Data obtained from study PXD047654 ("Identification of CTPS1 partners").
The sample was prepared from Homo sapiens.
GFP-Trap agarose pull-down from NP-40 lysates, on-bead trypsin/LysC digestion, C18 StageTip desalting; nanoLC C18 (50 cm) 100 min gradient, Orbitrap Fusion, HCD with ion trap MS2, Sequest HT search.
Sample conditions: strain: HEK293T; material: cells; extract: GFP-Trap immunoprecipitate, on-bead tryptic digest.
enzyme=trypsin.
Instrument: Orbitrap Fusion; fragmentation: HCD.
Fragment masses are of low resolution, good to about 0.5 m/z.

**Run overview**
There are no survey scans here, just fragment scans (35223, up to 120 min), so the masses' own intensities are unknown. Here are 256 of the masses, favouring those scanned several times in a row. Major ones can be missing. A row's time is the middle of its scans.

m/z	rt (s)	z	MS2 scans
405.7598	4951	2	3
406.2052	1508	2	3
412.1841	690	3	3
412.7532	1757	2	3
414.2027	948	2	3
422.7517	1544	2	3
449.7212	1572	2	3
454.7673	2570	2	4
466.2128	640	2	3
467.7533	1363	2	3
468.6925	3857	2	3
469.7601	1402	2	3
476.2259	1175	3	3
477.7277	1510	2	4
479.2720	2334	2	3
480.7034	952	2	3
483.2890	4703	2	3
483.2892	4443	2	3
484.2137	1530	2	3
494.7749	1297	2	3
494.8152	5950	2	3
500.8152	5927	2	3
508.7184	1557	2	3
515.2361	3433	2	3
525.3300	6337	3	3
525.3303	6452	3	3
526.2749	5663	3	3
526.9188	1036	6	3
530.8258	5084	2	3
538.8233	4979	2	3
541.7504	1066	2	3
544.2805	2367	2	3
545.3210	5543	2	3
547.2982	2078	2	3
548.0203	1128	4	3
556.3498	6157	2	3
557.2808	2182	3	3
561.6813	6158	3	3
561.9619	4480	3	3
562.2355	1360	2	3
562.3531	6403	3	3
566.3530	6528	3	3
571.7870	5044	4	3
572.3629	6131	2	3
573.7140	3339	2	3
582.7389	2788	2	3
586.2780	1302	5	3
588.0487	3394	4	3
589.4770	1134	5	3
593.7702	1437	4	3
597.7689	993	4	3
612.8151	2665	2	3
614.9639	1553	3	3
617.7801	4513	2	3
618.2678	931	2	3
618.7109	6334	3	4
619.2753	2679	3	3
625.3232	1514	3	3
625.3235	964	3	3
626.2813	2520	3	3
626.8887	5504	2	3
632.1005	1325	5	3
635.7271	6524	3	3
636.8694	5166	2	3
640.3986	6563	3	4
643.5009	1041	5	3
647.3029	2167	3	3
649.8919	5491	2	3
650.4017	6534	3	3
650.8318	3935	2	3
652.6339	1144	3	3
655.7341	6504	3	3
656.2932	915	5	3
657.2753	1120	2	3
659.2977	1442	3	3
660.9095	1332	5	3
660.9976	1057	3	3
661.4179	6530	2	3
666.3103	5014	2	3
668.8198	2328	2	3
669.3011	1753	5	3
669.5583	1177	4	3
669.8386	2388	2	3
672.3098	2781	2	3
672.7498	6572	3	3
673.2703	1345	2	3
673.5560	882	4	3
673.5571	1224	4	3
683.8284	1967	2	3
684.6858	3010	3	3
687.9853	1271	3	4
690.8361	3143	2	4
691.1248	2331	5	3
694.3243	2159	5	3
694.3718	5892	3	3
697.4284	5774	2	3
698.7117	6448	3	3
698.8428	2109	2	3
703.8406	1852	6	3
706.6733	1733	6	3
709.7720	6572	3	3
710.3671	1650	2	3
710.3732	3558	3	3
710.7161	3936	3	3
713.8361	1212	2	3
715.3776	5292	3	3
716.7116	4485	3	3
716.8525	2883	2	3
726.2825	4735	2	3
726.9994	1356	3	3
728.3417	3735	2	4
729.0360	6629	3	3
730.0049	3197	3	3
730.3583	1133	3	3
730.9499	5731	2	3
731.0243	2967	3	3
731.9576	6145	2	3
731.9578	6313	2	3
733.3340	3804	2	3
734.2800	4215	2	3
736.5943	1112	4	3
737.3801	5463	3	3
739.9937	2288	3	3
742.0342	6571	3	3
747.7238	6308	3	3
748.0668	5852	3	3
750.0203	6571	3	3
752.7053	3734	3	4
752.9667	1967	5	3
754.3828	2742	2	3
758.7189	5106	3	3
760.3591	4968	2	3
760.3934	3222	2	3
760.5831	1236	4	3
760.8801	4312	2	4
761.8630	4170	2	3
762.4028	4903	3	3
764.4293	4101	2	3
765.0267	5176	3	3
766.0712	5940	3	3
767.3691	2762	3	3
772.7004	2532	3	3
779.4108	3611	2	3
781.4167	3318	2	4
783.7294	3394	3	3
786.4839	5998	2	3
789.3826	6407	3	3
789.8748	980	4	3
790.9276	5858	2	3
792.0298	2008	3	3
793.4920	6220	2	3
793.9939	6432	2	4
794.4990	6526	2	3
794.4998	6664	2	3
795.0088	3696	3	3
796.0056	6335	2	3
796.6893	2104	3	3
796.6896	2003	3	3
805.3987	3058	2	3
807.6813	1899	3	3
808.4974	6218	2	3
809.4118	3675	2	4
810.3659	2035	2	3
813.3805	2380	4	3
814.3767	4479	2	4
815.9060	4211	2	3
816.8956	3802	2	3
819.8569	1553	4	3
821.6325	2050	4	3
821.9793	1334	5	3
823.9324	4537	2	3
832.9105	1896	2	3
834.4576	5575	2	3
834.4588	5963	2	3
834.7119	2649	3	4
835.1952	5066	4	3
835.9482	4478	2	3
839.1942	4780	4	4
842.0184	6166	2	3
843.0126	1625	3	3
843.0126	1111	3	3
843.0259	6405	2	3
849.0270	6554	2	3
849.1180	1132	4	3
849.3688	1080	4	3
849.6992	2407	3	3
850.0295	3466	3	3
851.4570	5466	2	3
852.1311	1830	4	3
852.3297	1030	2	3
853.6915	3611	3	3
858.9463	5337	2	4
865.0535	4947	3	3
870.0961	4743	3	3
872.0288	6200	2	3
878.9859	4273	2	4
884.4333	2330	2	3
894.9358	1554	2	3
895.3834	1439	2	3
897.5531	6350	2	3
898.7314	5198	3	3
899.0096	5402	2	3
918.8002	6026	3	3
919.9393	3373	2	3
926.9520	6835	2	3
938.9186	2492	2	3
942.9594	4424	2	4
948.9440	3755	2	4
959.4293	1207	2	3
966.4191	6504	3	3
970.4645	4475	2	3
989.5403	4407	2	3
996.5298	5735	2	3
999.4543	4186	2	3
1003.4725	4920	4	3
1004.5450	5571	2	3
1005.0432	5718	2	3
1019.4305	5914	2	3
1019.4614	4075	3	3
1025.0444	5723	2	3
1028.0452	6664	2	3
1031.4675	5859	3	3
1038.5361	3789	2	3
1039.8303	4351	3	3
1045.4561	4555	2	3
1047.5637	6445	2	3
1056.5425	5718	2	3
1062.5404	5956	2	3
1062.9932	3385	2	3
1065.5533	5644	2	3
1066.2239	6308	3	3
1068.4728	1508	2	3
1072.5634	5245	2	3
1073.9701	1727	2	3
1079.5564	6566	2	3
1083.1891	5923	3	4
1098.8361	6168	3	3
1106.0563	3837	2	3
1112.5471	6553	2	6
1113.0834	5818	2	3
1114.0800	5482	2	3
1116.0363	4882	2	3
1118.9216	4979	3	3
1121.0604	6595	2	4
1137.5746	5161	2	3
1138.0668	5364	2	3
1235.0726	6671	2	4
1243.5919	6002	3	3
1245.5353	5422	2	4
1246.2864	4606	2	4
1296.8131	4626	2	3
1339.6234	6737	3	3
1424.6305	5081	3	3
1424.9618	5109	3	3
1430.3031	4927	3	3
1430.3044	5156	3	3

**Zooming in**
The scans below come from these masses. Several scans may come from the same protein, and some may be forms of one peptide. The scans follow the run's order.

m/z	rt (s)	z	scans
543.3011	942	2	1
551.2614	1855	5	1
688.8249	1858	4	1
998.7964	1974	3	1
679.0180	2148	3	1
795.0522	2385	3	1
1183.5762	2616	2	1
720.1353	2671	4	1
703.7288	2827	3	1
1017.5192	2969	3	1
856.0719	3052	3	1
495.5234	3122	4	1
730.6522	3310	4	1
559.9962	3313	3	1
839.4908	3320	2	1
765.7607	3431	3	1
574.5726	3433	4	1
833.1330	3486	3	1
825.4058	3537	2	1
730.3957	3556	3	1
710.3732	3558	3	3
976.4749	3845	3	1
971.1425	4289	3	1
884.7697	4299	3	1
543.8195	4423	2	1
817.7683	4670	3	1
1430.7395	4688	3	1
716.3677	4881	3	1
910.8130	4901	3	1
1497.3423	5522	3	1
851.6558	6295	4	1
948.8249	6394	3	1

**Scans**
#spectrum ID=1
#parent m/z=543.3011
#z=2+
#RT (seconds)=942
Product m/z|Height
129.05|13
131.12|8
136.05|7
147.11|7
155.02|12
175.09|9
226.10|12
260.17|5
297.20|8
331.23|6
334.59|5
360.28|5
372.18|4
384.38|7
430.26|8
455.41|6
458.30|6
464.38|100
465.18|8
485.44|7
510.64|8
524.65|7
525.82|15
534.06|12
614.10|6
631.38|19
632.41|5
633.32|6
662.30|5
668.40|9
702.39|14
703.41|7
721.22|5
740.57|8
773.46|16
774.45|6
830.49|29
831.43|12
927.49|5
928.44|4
Fragment annotation:
464.38 → y11++
830.49 → y10
631.38 → y7
773.46 → y9
702.39 → y8
129.05 → y1-H2O
831.43 → y10 isotope
534.06 → precursor-H2O++
131.12 → a2
147.11 → y1
703.41 → y8 isotope
331.23 → y3
774.45 → y9 isotope
632.41 → y7 isotope
927.49 → y11
260.17 → y2
Interpretation: SAPGAASAAAALK
Confidence in the match: 99%
From: Zinc finger protein 703 (ZNF703, Q9H7S9)

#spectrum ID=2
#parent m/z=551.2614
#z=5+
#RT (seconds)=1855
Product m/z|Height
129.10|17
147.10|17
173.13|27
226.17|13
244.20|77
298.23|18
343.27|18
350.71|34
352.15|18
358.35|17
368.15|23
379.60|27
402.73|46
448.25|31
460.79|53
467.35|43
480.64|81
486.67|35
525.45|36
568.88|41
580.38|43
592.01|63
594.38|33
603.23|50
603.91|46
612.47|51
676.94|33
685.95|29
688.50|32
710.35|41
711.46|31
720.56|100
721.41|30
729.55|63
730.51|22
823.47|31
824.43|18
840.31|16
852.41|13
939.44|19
Fragment annotation:
244.20 → y2
729.55 → b13++
592.01 → y11++
460.79 → b8++
612.47 → b11++
710.35 → y6
568.88 → b10++ or y16+++
525.45 → b9++
486.67 → b13+++
823.47 → y7
685.95 → b12++
343.27 → y3
298.23 → y5++
824.43 → y7 isotope
129.10 → y1-H2O
147.10 → y1
226.17 → y2-H2O
852.41 → y16++
Interpretation: HGGM[+15.9949]RDLHESSFSLSGSQIDDHVPK
Confidence in the match: 99%
From: Dihydropyrimidinase-related protein 5 (DPYSL5, Q9BPU6)

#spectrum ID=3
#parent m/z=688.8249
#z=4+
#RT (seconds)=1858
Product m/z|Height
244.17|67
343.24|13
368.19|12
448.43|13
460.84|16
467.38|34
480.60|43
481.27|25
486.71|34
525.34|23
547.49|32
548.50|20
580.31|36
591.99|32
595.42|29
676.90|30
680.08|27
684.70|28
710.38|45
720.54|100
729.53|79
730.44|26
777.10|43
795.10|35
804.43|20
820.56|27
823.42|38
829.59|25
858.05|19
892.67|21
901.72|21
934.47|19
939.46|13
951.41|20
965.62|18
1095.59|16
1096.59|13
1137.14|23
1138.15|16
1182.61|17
Same neutral mass as scan 2, in a different charge state and at about the same time. Recurring here: that scan's b9++, b13++, b13+++, y2, y3, y6, y7 and y11++.
Fragment annotation:
729.53 → b13++
244.17 → y2
710.38 → y6
777.10 → b14-H2O++
823.42 → y7
486.71 → b13+++
591.99 → y11++
676.90 → b12-H2O++
595.42 → y5
684.70 → precursor-H2O++++
820.56 → b15-H2O++
829.59 → b15++
1137.14 → b21++
525.34 → b9++
901.72 → b17++
892.67 → b17-H2O++
951.41 → y8
804.43 → b22+++
858.05 → b16++
934.47 → y8-NH3
965.62 → b18++
1182.61 → y11
1095.59 → y10
460.84 → b8++
1096.59 → y10 isotope
343.24 → y3
Interpretation: HGGM[+15.9949]RDLHESSFSLSGSQIDDHVPK
Confidence in the match: 99%
From: Dihydropyrimidinase-related protein 5 (DPYSL5, Q9BPU6)

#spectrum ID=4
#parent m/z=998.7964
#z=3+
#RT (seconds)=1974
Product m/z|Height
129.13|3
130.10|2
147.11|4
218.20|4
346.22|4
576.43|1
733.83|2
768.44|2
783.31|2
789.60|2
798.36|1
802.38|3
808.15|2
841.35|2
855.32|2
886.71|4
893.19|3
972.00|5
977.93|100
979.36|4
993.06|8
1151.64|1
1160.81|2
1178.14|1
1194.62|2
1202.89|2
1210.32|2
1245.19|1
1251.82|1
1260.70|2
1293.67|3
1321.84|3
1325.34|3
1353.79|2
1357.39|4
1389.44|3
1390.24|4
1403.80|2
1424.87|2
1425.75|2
Fragment annotation:
993.06 → precursor-H2O+++
218.20 → y2
346.22 → y4
886.71 → y16++
147.11 → y1
1389.44 → b25++
1325.34 → b23++
802.38 → y22+++
129.13 → y1-H2O
1210.32 → b21++
1353.79 → b24++
1424.87 → b26++
1160.81 → b20++
1260.70 → b22++
Interpretation: [+42.0106]-M[+15.9949]ENGTGPYGEERPREVQETTVTEGAAK
Confidence in the match: 90%
From: tRNA (guanine(26)-N(2))-dimethyltransferase (TRMT1, Q9NXH9)

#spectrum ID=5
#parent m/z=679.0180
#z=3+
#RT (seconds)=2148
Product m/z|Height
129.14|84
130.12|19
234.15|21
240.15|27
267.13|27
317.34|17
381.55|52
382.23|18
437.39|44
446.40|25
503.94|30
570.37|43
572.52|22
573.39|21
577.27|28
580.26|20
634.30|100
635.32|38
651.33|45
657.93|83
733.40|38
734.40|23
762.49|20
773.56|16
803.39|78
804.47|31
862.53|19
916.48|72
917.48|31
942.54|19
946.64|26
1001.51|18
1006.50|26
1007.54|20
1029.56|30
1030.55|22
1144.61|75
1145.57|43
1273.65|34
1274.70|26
Fragment annotation:
634.30 → y6
129.14 → y1-H2O
803.39 → b7
1144.61 → b10
916.48 → b8
1145.57 → b10 isotope
635.32 → y6 isotope
1273.65 → b11
917.48 → b8 isotope
804.47 → b7 isotope
1029.56 → b9
503.94 → y9++
577.27 → y5
1006.50 → y9
946.64 → y17++
1274.70 → b11 isotope
446.40 → y8++
1030.55 → b9 isotope
234.15 → y2
762.49 → y7
1007.54 → y9 isotope
Interpretation: [+42.0106]-TSVTRSEIIDEKGPVM[+15.9949]SK
Confidence in the match: 99%
From: Kinetochore-associated protein DSN1 homolog (DSN1, Q9H410)

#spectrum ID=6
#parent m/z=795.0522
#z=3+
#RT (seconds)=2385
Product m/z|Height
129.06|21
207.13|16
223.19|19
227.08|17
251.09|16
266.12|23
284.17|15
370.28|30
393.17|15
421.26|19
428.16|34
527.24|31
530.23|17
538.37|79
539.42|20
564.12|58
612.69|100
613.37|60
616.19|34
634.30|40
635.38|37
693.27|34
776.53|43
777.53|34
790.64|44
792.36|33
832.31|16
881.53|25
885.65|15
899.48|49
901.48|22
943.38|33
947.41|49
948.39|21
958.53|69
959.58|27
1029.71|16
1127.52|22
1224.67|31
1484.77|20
Fragment annotation:
538.37 → b6
958.53 → b10
899.48 → y9
634.30 → y6
370.28 → b4
959.58 → b10 isotope
881.53 → y9-H2O
539.42 → b6 isotope
1484.77 → b15
207.13 → y2
Interpretation: KAAVPAPPPEPEGQDPPAPSQDTS
Confidence in the match: 90%
From: Biorientation of chromosomes in cell division protein 1 (BOD1, Q96IK1)

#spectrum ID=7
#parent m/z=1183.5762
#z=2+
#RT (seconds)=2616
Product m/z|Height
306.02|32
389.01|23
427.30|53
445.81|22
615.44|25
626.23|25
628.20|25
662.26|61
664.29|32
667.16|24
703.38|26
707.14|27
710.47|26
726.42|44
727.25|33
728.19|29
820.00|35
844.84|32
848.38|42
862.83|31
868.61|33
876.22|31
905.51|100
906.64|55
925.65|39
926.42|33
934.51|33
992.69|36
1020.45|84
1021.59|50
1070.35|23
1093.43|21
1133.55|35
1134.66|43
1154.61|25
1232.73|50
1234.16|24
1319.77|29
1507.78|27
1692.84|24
Fragment annotation:
905.51 → y9
1020.45 → y10
906.64 → y9 isotope
1021.59 → y10 isotope
1232.73 → y12
1134.66 → b14
848.38 → y8
1133.55 → y11
664.29 → y6
1319.77 → y13
1507.78 → y15
703.38 → a9
1692.84 → y18
389.01 → y3
1070.35 → y23++
Interpretation: AGVSSGTNGGASTSVLDGPSTSSTIR
Confidence in the match: 90%
From: Melanoma-associated antigen D4 (MAGED4, Q96JG8)

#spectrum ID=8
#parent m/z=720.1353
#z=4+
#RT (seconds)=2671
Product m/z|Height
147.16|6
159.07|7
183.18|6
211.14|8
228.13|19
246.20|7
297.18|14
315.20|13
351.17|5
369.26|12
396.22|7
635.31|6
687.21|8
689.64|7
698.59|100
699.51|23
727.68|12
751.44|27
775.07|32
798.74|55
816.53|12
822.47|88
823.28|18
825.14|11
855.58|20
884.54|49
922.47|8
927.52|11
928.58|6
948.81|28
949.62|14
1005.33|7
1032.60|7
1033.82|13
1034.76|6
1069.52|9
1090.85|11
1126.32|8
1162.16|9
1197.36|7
Fragment annotation:
698.59 → y16++
822.47 → y28+++
798.74 → y27+++
884.54 → y19++
775.07 → y26+++
948.81 → y21++
751.44 → y25+++
855.58 → y29+++
228.13 → b2
297.18 → b3-H2O
1033.82 → y23++
315.20 → b3
727.68 → y24+++
1090.85 → y24++
927.52 → y11
211.14 → b2-NH3
922.47 → y31+++
1126.32 → y25++
396.22 → b4-H2O
1197.36 → y27++
1005.33 → y22++
147.16 → y1
928.58 → y11 isotope
Interpretation: LNSVAAAANGLGAEKDPGRSAPGAASAAAALK
Confidence in the match: 90%
From: Zinc finger protein 703 (ZNF703, Q9H7S9)

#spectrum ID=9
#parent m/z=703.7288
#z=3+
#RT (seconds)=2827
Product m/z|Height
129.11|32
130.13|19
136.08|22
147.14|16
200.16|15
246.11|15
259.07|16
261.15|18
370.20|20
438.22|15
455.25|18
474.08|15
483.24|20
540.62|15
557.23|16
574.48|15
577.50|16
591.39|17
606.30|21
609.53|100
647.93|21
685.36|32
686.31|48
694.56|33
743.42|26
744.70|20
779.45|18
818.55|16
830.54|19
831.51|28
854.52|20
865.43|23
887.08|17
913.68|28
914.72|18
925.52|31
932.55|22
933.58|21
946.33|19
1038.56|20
Fragment annotation:
609.53 → y17+++
129.11 → y1-H2O
913.68 → y17++ or b9-H2O
743.42 → y7
865.43 → y16++
136.08 → imm Y
606.30 → y6
830.54 → y8
887.08 → b17-H2O++
818.55 → b8
147.14 → y1
Interpretation: LGLPPKIVIGYQSHADTATK
Confidence in the match: 90%
From: Eukaryotic translation initiation factor 4E (EIF4E, P06730)

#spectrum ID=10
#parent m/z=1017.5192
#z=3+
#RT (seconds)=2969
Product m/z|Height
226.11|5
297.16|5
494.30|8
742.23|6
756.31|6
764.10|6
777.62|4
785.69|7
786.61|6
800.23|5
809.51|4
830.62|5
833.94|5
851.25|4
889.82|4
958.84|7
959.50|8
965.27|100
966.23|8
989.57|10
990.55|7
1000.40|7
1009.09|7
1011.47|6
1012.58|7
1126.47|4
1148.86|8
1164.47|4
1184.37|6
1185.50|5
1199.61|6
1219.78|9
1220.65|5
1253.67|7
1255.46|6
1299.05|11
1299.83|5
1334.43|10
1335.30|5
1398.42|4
Fragment annotation:
965.27 → y29+++
1299.05 → y25++
1334.43 → y26++
1219.78 → y23++
494.30 → y4
1148.86 → y21++
1184.37 → y22++
1255.46 → y24++
1398.42 → y28++
Interpretation: SAPGAASAAAALKQLGDSPAEDKSSFKPYSK
Confidence in the match: 90%
From: Zinc finger protein 703 (ZNF703, Q9H7S9)

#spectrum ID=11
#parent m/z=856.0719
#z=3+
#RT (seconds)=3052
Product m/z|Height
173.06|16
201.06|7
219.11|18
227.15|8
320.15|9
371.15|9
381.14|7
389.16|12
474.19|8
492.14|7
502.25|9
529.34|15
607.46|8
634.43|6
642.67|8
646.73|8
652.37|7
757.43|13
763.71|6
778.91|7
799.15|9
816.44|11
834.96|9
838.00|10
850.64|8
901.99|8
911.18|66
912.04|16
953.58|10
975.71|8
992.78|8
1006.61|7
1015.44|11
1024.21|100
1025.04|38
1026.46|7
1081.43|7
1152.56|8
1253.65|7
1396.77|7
Fragment annotation:
1024.21 → y20++
911.18 → y18++
219.11 → b2
529.34 → y4
389.16 → b4-H2O
816.44 → y7
1015.44 → y20-NH3++ or y20-H2O++
953.58 → y8
502.25 → b5-H2O
320.15 → b3
1152.56 → y10
975.71 → y19++
901.99 → y18-H2O++
1081.43 → y9
1253.65 → y11
201.06 → b2-H2O
1396.77 → b15-H2O
Interpretation: M[+15.9949]ATSIPEPEGAAAATAQHSAEPWAR
Confidence in the match: 90%
From: Melanoma-associated antigen D4 (MAGED4, Q96JG8)

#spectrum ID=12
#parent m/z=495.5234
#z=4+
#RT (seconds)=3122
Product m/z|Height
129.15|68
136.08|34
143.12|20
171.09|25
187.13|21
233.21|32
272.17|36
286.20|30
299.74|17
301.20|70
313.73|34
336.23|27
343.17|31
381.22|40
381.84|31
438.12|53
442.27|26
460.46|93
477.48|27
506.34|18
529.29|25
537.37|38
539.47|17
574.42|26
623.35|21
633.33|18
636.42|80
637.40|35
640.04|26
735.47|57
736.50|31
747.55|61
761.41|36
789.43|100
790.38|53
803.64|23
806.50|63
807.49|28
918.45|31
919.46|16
Fragment annotation:
789.43 → b7
636.42 → y6
301.20 → y3
129.15 → a2 or y1-H2O
806.50 → y8
735.47 → y7
790.38 → b7 isotope
537.37 → y5
272.17 → b3
637.40 → y6 isotope
313.73 → b6++
136.08 → imm Y
736.50 → y7 isotope
807.49 → y8 isotope
529.29 → b5
187.13 → y2-NH3
539.47 → y11++
Interpretation: GVDRTPYLGDVAVVVHPGK
Confidence in the match: 99%
From: Dihydropyrimidinase-related protein 5 (DPYSL5, Q9BPU6)

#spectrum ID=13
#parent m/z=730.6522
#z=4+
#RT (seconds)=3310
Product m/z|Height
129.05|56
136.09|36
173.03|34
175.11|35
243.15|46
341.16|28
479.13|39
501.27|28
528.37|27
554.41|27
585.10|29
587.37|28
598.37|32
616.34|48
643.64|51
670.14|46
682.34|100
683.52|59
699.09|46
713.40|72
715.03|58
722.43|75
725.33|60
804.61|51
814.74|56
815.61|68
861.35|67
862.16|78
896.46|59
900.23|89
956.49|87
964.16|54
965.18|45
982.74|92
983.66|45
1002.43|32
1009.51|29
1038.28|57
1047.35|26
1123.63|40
Fragment annotation:
682.34 → y5
982.74 → y16++
956.49 → b9
861.35 → y14++
896.46 → y7
1123.63 → y9
175.11 → y1
173.03 → b2
1009.51 → y8
501.27 → a5
554.41 → y4
Interpretation: TAVKELSVQNQDLIEKNLTLQEHLR
Confidence in the match: 90%
From: Centrosomal protein of 85 kDa (CEP85, Q6P2H3)

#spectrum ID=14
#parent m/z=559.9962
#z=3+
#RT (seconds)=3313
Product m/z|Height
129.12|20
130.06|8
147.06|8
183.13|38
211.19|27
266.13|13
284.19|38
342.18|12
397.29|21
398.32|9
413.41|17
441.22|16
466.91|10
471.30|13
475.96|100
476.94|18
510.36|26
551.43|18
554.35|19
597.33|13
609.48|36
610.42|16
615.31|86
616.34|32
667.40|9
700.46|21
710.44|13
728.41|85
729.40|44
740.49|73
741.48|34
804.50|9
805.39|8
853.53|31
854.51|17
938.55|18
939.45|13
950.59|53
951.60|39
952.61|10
Fragment annotation:
475.96 → y8++
615.31 → b7
728.41 → b8
740.49 → y6
950.59 → y8
729.40 → b8 isotope
951.60 → y8 isotope
284.19 → y2
609.48 → y5
741.48 → y6 isotope
616.34 → b7 isotope
853.53 → y7
510.36 → y4
397.29 → y3
129.12 → y1-H2O
554.35 → precursor-H2O+++
938.55 → b10
854.51 → y7 isotope
413.41 → b9++
610.42 → y5 isotope
471.30 → b5
266.13 → y2-H2O
710.44 → b8-H2O
597.33 → b7-H2O
939.45 → b10 isotope
147.06 → y1
Interpretation: KEAAASGLPLMVIIHK
Confidence in the match: 99%
From: Thioredoxin domain-containing protein 12 (TXNDC12, O95881)

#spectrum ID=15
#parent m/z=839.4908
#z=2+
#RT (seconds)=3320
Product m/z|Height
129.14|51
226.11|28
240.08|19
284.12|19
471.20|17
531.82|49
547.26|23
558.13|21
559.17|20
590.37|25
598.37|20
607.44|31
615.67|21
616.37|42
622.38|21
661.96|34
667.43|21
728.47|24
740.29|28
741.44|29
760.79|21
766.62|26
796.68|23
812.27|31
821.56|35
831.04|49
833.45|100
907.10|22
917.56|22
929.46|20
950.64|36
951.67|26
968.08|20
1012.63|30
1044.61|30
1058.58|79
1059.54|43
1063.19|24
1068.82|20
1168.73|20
Same neutral mass as scan 14, at another charge and at about the same time. Recurring here: scan 14's b5, b8, y2, y6 and y8.
Fragment annotation:
129.14 → y1-H2O
950.64 → y8
740.29 → y6
766.62 → b15++ or y15-H2O++
951.67 → y8 isotope
728.47 → b8
558.13 → b6
1168.73 → b12
598.37 → b7-NH3
284.12 → y2
240.08 → b2-H2O
471.20 → b5
Interpretation: KEAAASGLPLMVIIHK
Confidence in the match: 99%
From: Thioredoxin domain-containing protein 12 (TXNDC12, O95881)

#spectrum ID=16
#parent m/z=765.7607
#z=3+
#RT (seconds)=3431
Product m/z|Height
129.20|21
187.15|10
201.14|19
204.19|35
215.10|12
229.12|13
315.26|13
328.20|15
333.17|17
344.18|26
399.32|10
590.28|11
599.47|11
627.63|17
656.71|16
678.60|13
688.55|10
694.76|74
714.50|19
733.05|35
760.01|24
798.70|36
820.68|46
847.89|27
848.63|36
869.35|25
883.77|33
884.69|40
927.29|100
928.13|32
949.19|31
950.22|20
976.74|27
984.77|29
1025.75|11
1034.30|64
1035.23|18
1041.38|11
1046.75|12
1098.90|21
Fragment annotation:
694.76 → y19+++
820.68 → y15++
884.69 → y16++
204.19 → y2
733.05 → y20+++
949.19 → y17++
984.77 → y18++
344.18 → y6++
869.35 → b8
760.01 → precursor-H2O+++
1098.90 → y20++
333.17 → y3
656.71 → y18+++
328.20 → b3
678.60 → y12++
1046.75 → b19++
215.10 → b2
1041.38 → y19++
590.28 → y16+++
187.15 → a2 or y2-NH3
Interpretation: VDLAEKNVASPSRIQQIIEGK
Confidence in the match: 99%
From: Dynamin-like GTPase OPA1, mitochondrial (OPA1, O60313)

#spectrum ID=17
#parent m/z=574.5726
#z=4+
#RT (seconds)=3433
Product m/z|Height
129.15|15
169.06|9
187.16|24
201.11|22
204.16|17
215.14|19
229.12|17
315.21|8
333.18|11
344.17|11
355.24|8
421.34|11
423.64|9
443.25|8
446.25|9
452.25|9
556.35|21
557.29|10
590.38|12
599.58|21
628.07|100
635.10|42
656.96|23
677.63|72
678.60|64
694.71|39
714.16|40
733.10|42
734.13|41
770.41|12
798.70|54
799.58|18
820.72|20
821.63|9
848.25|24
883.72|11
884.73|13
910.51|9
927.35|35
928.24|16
The same neutral mass as scan 16, in a different charge state and at about the same time. Shared peaks include scan 16's y3, y6++, y15++, y16++, y16+++, y18+++, y19+++ and y20+++.
Fragment annotation:
635.10 → y11++
733.10 → y20+++
714.16 → y13++
694.71 → y19+++
187.16 → a2 or y2-NH3
656.96 → y18+++
820.72 → y15++
215.14 → b2
204.16 → y2
129.15 → y1-H2O
884.73 → y16++
770.41 → b7
590.38 → y16+++
344.17 → y6++
333.18 → y3
446.25 → y4
910.51 → y8-H2O
315.21 → y3-H2O
Interpretation: VDLAEKNVASPSRIQQIIEGK
Confidence in the match: 99%
From: Dynamin-like GTPase OPA1, mitochondrial (OPA1, O60313)

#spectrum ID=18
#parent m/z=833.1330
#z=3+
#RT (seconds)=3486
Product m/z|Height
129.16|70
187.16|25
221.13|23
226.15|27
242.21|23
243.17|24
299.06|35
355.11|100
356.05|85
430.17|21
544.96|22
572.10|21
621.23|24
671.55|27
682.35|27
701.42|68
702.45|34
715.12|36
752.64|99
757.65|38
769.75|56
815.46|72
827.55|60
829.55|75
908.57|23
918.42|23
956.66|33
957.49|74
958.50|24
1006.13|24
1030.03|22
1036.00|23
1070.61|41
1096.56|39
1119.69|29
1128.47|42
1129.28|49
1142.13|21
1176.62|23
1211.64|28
Fragment annotation:
752.64 → y20+++
829.55 → y7
957.49 → y8
701.42 → y6
1128.47 → y20++
1070.61 → y9
702.45 → y6 isotope
956.66 → y17++
226.15 → b2-NH3
243.17 → b2
1006.13 → y18++
1176.62 → y21-NH3++ or y21-H2O++
Interpretation: KNPM[+15.9949]VETLGTVLQLKQPLNTTR
Confidence in the match: 90%
From: Tyrosine-protein phosphatase non-receptor type 11 (PTPN11, Q06124)

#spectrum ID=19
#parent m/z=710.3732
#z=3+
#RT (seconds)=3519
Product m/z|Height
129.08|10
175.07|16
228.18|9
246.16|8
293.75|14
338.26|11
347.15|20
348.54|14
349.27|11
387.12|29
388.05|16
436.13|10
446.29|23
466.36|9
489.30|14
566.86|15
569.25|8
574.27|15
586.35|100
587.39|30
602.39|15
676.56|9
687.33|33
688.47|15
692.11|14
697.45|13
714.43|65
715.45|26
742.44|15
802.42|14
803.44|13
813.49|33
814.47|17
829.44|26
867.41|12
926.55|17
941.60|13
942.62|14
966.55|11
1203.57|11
Fragment annotation: -
Interpretation: none found

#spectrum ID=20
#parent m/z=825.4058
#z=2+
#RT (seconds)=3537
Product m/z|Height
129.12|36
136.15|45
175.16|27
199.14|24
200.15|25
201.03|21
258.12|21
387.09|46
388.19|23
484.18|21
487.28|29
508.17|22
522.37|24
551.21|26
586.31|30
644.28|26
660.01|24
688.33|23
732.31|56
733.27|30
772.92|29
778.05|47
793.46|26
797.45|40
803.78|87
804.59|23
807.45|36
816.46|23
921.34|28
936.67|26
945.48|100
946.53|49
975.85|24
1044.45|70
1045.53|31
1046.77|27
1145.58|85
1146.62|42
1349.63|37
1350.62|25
Fragment annotation:
945.48 → y8
1145.58 → y10
1044.45 → y9
732.31 → y6
946.53 → y8 isotope
1146.62 → y10 isotope
1349.63 → y12
1045.53 → y9 isotope
733.27 → y6 isotope
487.28 → b6-H2O
175.16 → y1
644.28 → y5-NH3
200.15 → b3
1350.62 → y12 isotope
688.33 → b8-NH3
816.46 → precursor-H2O++
Interpretation: AAGTGFTVNVAW[+31.9898]NGPR
Confidence in the match: 35%
From: Protein deacetylase HDAC6 (HDAC6, Q9UBN7), if the peptide is right

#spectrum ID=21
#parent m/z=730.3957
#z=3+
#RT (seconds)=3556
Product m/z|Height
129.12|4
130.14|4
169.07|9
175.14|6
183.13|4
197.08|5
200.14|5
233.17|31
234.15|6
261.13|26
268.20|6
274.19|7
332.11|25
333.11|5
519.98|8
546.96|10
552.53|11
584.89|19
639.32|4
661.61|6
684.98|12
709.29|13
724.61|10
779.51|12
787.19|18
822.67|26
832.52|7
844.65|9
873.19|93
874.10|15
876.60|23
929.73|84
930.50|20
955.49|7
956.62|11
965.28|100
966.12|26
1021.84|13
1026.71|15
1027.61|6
Fragment annotation:
965.28 → y17++
873.19 → y15++
929.73 → y16++
233.17 → a2
261.13 → b2
822.67 → y14++
332.11 → b3
787.19 → y13++
1021.84 → y18++
724.61 → precursor-H2O+++
274.19 → y2
175.14 → y1
Interpretation: M[+15.9949]LAITANTLRQQLTNTEVR
Confidence in the match: 99%
From: Dynamin-like GTPase OPA1, mitochondrial (OPA1, O60313)

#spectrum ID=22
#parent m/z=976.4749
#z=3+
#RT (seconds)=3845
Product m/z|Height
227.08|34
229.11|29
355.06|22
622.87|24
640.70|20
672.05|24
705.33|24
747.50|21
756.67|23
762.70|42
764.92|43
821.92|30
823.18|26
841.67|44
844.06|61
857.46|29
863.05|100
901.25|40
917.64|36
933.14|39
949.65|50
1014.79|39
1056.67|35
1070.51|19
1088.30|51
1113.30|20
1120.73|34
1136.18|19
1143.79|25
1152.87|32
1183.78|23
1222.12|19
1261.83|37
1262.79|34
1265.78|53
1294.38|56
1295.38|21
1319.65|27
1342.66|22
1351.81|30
Fragment annotation:
863.05 → y23+++
844.06 → y22+++
1088.30 → y19++
901.25 → b17++ or y24+++
1014.79 → y18++
227.08 → b2
857.46 → b16++
672.05 → y12++
1342.66 → y12
1070.51 → y8
Interpretation: [+42.0106]-ALDGPEQM[+15.9949]ELEEGKAGSGLRQYYLSK
Confidence in the match: 90%
From: 26S proteasome regulatory subunit 8 (PSMC5, P62195)

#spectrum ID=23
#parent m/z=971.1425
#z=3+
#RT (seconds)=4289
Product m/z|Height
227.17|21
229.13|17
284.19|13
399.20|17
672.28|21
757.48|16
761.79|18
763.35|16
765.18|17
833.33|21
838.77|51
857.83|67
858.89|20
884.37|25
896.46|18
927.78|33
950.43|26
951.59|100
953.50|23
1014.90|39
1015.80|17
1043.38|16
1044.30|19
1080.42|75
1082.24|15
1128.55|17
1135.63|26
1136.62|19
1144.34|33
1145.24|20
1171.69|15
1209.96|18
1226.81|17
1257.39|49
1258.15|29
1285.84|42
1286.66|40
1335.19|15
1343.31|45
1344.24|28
Compared with scan 22, the neutral mass is about 16.00 Da lighter. The peaks in common include scan 22's b2 and y18++. Moved by the same mass, divided by the ion's charge: scan 22's y19++ to 1080.42, y22+++ to 838.77, y23+++ to 857.83.
Fragment annotation:
1080.42 → y19++
857.83 → y23+++
838.77 → y22+++
1257.39 → y22++
1343.31 → y24++
1285.84 → y23++
1014.90 → y18++
1144.34 → y20++
950.43 → y17++
884.37 → b8
227.17 → b2
399.20 → b4
763.35 → y20+++
Interpretation: [+42.0106]-ALDGPEQMELEEGKAGSGLRQYYLSK
Confidence in the match: 90%
From: 26S proteasome regulatory subunit 8 (PSMC5, P62195)

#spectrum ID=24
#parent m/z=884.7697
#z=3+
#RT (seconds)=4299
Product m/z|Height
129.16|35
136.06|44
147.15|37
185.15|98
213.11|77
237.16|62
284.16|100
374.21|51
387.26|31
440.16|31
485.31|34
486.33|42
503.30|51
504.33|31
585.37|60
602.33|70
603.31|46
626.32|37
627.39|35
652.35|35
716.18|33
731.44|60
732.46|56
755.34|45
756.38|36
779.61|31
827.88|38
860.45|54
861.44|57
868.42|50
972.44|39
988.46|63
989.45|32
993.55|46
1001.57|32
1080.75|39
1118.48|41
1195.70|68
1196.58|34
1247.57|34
Fragment annotation:
185.15 → a2
213.11 → b2
602.33 → y5
988.46 → y8
731.44 → y6
860.45 → y7
503.30 → y4
374.21 → y3
136.06 → imm Y
147.15 → y1
652.35 → b5
989.45 → y8 isotope
Interpretation: LVYFEPKDITAEEEQEEVENLK
Confidence in the match: 90%
From: Pantothenate kinase 1 (PANK1, Q8TE04)

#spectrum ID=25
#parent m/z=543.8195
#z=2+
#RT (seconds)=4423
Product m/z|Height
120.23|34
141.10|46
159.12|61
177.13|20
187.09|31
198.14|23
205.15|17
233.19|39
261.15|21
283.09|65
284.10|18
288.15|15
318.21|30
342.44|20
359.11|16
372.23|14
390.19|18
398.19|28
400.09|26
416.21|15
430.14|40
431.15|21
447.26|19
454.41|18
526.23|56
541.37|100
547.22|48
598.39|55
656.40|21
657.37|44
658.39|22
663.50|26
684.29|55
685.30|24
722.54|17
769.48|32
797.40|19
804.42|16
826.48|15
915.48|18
Fragment annotation: -
Interpretation: not identified

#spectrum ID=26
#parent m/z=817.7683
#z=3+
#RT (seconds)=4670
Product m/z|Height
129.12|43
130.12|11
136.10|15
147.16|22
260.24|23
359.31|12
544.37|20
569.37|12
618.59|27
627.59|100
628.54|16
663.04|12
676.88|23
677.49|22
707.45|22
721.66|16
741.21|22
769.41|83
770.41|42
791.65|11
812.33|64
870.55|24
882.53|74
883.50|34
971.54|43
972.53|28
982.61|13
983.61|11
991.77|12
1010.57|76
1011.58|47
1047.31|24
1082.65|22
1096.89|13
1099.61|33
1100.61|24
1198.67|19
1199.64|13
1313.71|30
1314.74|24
Fragment annotation:
627.59 → b11++
769.41 → b7
1010.57 → b9
882.53 → b8
1011.58 → b9 isotope
971.54 → y8
129.12 → y1-H2O
770.41 → b7 isotope
883.50 → b8 isotope
1099.61 → y9
1313.71 → y11
972.53 → y8 isotope
618.59 → b11-H2O++
870.55 → y7
1047.31 → b18++
1314.74 → y11 isotope
1100.61 → y9 isotope
260.24 → y2
676.88 → b12++
1082.65 → y9-NH3
741.21 → b13++
147.16 → y1
707.45 → y6
544.37 → y5
1198.67 → y10
721.66 → y12++
136.10 → imm Y
1199.64 → y10 isotope
982.61 → a9
1096.89 → b19++
569.37 → b5
359.31 → y3
791.65 → b14++
Interpretation: [+42.0106]-AALRDAEIQKDVQTYYGQVLK
Confidence in the match: 99%
From: Arsenite methyltransferase (AS3MT, Q9HBK9)

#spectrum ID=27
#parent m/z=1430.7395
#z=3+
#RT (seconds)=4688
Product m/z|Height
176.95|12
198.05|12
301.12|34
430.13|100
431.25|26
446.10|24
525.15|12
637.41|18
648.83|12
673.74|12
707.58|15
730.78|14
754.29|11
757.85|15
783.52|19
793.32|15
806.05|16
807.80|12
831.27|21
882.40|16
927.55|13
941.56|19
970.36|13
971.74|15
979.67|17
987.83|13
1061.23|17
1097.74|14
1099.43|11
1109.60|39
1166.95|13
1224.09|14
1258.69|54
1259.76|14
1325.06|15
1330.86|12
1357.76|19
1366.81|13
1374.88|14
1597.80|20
Fragment annotation:
1109.60 → y21++
941.56 → a9
783.52 → b7
1061.23 → y20++
882.40 → b8
1097.74 → b10
648.83 → b12++
Interpretation: KEPEVTVVSQPTEPQPVLIPSININSDSGENKEEIGSLSK selected as M+1
Confidence in the match: 35%
From: STE20-like serine/threonine-protein kinase (SLK, Q9H2G2), if the peptide is right

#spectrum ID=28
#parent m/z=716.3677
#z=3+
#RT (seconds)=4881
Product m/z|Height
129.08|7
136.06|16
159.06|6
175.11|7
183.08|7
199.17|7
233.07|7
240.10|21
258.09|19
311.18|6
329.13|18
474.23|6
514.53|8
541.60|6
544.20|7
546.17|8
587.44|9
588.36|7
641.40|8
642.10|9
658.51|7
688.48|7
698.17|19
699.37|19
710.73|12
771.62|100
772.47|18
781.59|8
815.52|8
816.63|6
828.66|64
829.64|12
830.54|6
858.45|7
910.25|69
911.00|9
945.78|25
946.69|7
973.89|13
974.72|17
Fragment annotation:
771.62 → y12++
910.25 → y14++
828.66 → y13++
945.78 → y15++
240.10 → b3-H2O
258.09 → b3
329.13 → b4
136.06 → imm Y
973.89 → y16++
710.73 → precursor-H2O+++
641.40 → y10++
183.08 → b2-H2O
175.11 → y1
474.23 → b5-H2O
311.18 → b4-H2O
Interpretation: [+42.0106]-ASGAYNPYIEIIEQPRQR
Confidence in the match: 90%
From: Proto-oncogene c-Rel (REL, Q04864)

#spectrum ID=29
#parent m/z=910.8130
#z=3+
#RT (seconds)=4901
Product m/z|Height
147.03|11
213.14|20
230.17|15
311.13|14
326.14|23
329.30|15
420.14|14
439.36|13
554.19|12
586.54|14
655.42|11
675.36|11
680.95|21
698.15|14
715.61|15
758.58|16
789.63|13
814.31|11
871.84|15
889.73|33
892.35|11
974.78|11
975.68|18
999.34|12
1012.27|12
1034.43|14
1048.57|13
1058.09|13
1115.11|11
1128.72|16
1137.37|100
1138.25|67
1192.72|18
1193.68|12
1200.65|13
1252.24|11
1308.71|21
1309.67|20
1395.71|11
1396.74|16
Fragment annotation:
1137.37 → y21++
758.58 → y21+++
329.30 → b4
311.13 → b4-H2O
420.14 → y4
1048.57 → y10
999.34 → b19++
554.19 → b6
147.03 → y1
Interpretation: GGITQPNINDSLEITKLDSSIISEGK selected as M+1
Confidence in the match: 90%
From: Cell division cycle protein 27 homolog (CDC27, P30260)

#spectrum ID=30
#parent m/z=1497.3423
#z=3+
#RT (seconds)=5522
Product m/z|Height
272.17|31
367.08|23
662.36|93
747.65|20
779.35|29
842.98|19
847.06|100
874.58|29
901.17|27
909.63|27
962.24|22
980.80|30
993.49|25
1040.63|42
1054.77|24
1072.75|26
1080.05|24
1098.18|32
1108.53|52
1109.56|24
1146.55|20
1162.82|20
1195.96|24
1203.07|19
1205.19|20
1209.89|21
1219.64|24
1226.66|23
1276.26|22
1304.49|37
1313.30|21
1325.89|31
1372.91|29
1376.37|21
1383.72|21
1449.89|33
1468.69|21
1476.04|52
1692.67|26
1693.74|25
Fragment annotation:
662.36 → y6
1108.53 → y10
1040.63 → y18++
1098.18 → y19++
1325.89 → y23++
272.17 → y2
874.58 → y8
1692.67 → y15
1693.74 → y15 isotope
1195.96 → b21-H2O++
1109.56 → y10 isotope
1276.26 → y22++ or b33+++
1162.82 → y20++
1205.19 → b21++
Interpretation: FAESTEISELSHNFVM[+15.9949]VNLEDEEEPKDEDFSPDGGYIPR selected as M+2
Confidence in the match: 90%
From: Thioredoxin domain-containing protein 12 (TXNDC12, O95881)

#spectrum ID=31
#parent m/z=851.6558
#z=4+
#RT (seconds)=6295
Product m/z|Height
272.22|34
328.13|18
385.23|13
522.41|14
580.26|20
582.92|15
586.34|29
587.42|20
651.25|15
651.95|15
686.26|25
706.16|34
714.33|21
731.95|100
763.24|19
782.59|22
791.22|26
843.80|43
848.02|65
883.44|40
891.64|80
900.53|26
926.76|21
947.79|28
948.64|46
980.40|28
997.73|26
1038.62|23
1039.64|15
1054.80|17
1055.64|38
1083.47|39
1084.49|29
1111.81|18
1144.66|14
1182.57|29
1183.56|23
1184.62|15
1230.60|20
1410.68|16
Fragment annotation:
891.64 → y15++
848.02 → y14++
1083.47 → b9
706.16 → b12++
272.22 → y2
1084.49 → b9 isotope
1182.57 → b10
947.79 → y16++
980.40 → y8
997.73 → y17++
686.26 → b6-H2O
1183.56 → b10 isotope
1230.60 → y10
1111.81 → y19++
1054.80 → y18++
1410.68 → b12
651.25 → y11++
522.41 → y4
385.23 → y3
Interpretation: KSLIDM[+15.9949]YSEVLDVLSDYDASYNTQDHLPR
Confidence in the match: 99%
From: Dynamin-like GTPase OPA1, mitochondrial (OPA1, O60313)

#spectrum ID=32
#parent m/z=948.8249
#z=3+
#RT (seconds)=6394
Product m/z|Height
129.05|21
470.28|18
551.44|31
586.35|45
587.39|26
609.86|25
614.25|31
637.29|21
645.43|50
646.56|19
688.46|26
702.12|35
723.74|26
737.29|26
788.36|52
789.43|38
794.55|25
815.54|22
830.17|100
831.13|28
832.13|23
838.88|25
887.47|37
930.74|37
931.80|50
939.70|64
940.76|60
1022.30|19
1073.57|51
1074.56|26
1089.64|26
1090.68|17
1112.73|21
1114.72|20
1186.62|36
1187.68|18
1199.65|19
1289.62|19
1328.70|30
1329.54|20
Fragment annotation:
830.17 → b16++
788.36 → y8
1073.57 → y11
645.43 → b12++
887.47 → y9
1186.62 → y12
702.12 → b13++
614.25 → y6
1089.64 → b10
737.29 → b14++
1074.56 → y11 isotope
609.86 → b11++
794.55 → b15++
1289.62 → b12
1187.68 → y12 isotope
1090.68 → b10 isotope
Interpretation: NTFAERLSAVEAIANAISVVSSNGPGNR
Confidence in the match: 90%
From: E3 ubiquitin-protein ligase UBR5 (UBR5, O95071)

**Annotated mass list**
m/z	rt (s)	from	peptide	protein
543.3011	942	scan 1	SAPGAASAAAALK	ZNF703
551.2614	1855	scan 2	HGGM[+15.9949]RDLHESSFSLSGSQIDDHVPK	DPYSL5
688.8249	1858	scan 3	HGGM[+15.9949]RDLHESSFSLSGSQIDDHVPK	DPYSL5
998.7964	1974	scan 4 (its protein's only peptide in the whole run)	[+42.0106]-M[+15.9949]ENGTGPYGEERPREVQETTVTEGAAK	TRMT1 (rests on one peptide)
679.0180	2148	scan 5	[+42.0106]-TSVTRSEIIDEKGPVM[+15.9949]SK	DSN1
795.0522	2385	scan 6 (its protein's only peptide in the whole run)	KAAVPAPPPEPEGQDPPAPSQDTS	BOD1 (rests on one peptide)
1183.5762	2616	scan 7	AGVSSGTNGGASTSVLDGPSTSSTIR	MAGED4
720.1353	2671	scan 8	LNSVAAAANGLGAEKDPGRSAPGAASAAAALK	ZNF703
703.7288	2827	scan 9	LGLPPKIVIGYQSHADTATK	EIF4E
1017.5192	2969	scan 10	SAPGAASAAAALKQLGDSPAEDKSSFKPYSK	ZNF703
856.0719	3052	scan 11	M[+15.9949]ATSIPEPEGAAAATAQHSAEPWAR	MAGED4
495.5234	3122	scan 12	GVDRTPYLGDVAVVVHPGK	DPYSL5
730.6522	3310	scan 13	TAVKELSVQNQDLIEKNLTLQEHLR	CEP85
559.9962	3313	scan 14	KEAAASGLPLMVIIHK	TXNDC12
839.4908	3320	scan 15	KEAAASGLPLMVIIHK	TXNDC12
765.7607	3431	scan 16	VDLAEKNVASPSRIQQIIEGK	OPA1
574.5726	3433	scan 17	VDLAEKNVASPSRIQQIIEGK	OPA1
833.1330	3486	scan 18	KNPM[+15.9949]VETLGTVLQLKQPLNTTR	PTPN11
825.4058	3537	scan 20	AAGTGFTVNVAW[+31.9898]NGPR (only a guess)	HDAC6, if the peptide is right
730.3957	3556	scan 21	M[+15.9949]LAITANTLRQQLTNTEVR	OPA1
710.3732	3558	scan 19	unlabelled	-
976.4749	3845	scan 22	[+42.0106]-ALDGPEQM[+15.9949]ELEEGKAGSGLRQYYLSK	PSMC5
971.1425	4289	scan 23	[+42.0106]-ALDGPEQMELEEGKAGSGLRQYYLSK	PSMC5
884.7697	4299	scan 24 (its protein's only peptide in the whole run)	LVYFEPKDITAEEEQEEVENLK	PANK1 (rests on one peptide)
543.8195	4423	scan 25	unlabelled	-
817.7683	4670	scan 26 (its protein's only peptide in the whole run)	[+42.0106]-AALRDAEIQKDVQTYYGQVLK	AS3MT (rests on one peptide)
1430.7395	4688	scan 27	KEPEVTVVSQPTEPQPVLIPSININSDSGENKEEIGSLSK selected as M+1 (only a guess)	SLK, if the peptide is right
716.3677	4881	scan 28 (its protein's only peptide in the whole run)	[+42.0106]-ASGAYNPYIEIIEQPRQR	REL (rests on one peptide)
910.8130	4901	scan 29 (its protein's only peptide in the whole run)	GGITQPNINDSLEITKLDSSIISEGK selected as M+1	CDC27 (rests on one peptide)
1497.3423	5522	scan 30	FAESTEISELSHNFVM[+15.9949]VNLEDEEEPKDEDFSPDGGYIPR selected as M+2	TXNDC12
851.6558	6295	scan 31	KSLIDM[+15.9949]YSEVLDVLSDYDASYNTQDHLPR	OPA1
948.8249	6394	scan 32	NTFAERLSAVEAIANAISVVSSNGPGNR	UBR5

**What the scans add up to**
- Scans 1, 8 and 10: 3 peptides of Zinc finger protein 703 (ZNF703, Q9H7S9). These scans cover residues 110-159 of its 590 residues.
- Scans 2, 3 and 12: 2 peptides of Dihydropyrimidinase-related protein 5 (DPYSL5, Q9BPU6). These scans cover residues 486-504 and 522-546 of its 564 residues.
- Scans 7 and 11: 2 peptides of Melanoma-associated antigen D4 (MAGED4, Q96JG8). These scans cover residues 316-340 and 698-723 of its 741 residues.
- Scans 14, 15 and 30: 2 peptides of Thioredoxin domain-containing protein 12 (TXNDC12, O95881). These scans cover residues 48-63 and 76-114 of its 172 residues.
- Scans 16, 17, 21 and 31: 3 peptides of Dynamin-like GTPase OPA1, mitochondrial (OPA1, O60313). These scans cover residues 262-290, 469-489 and 886-904 of its 960 residues.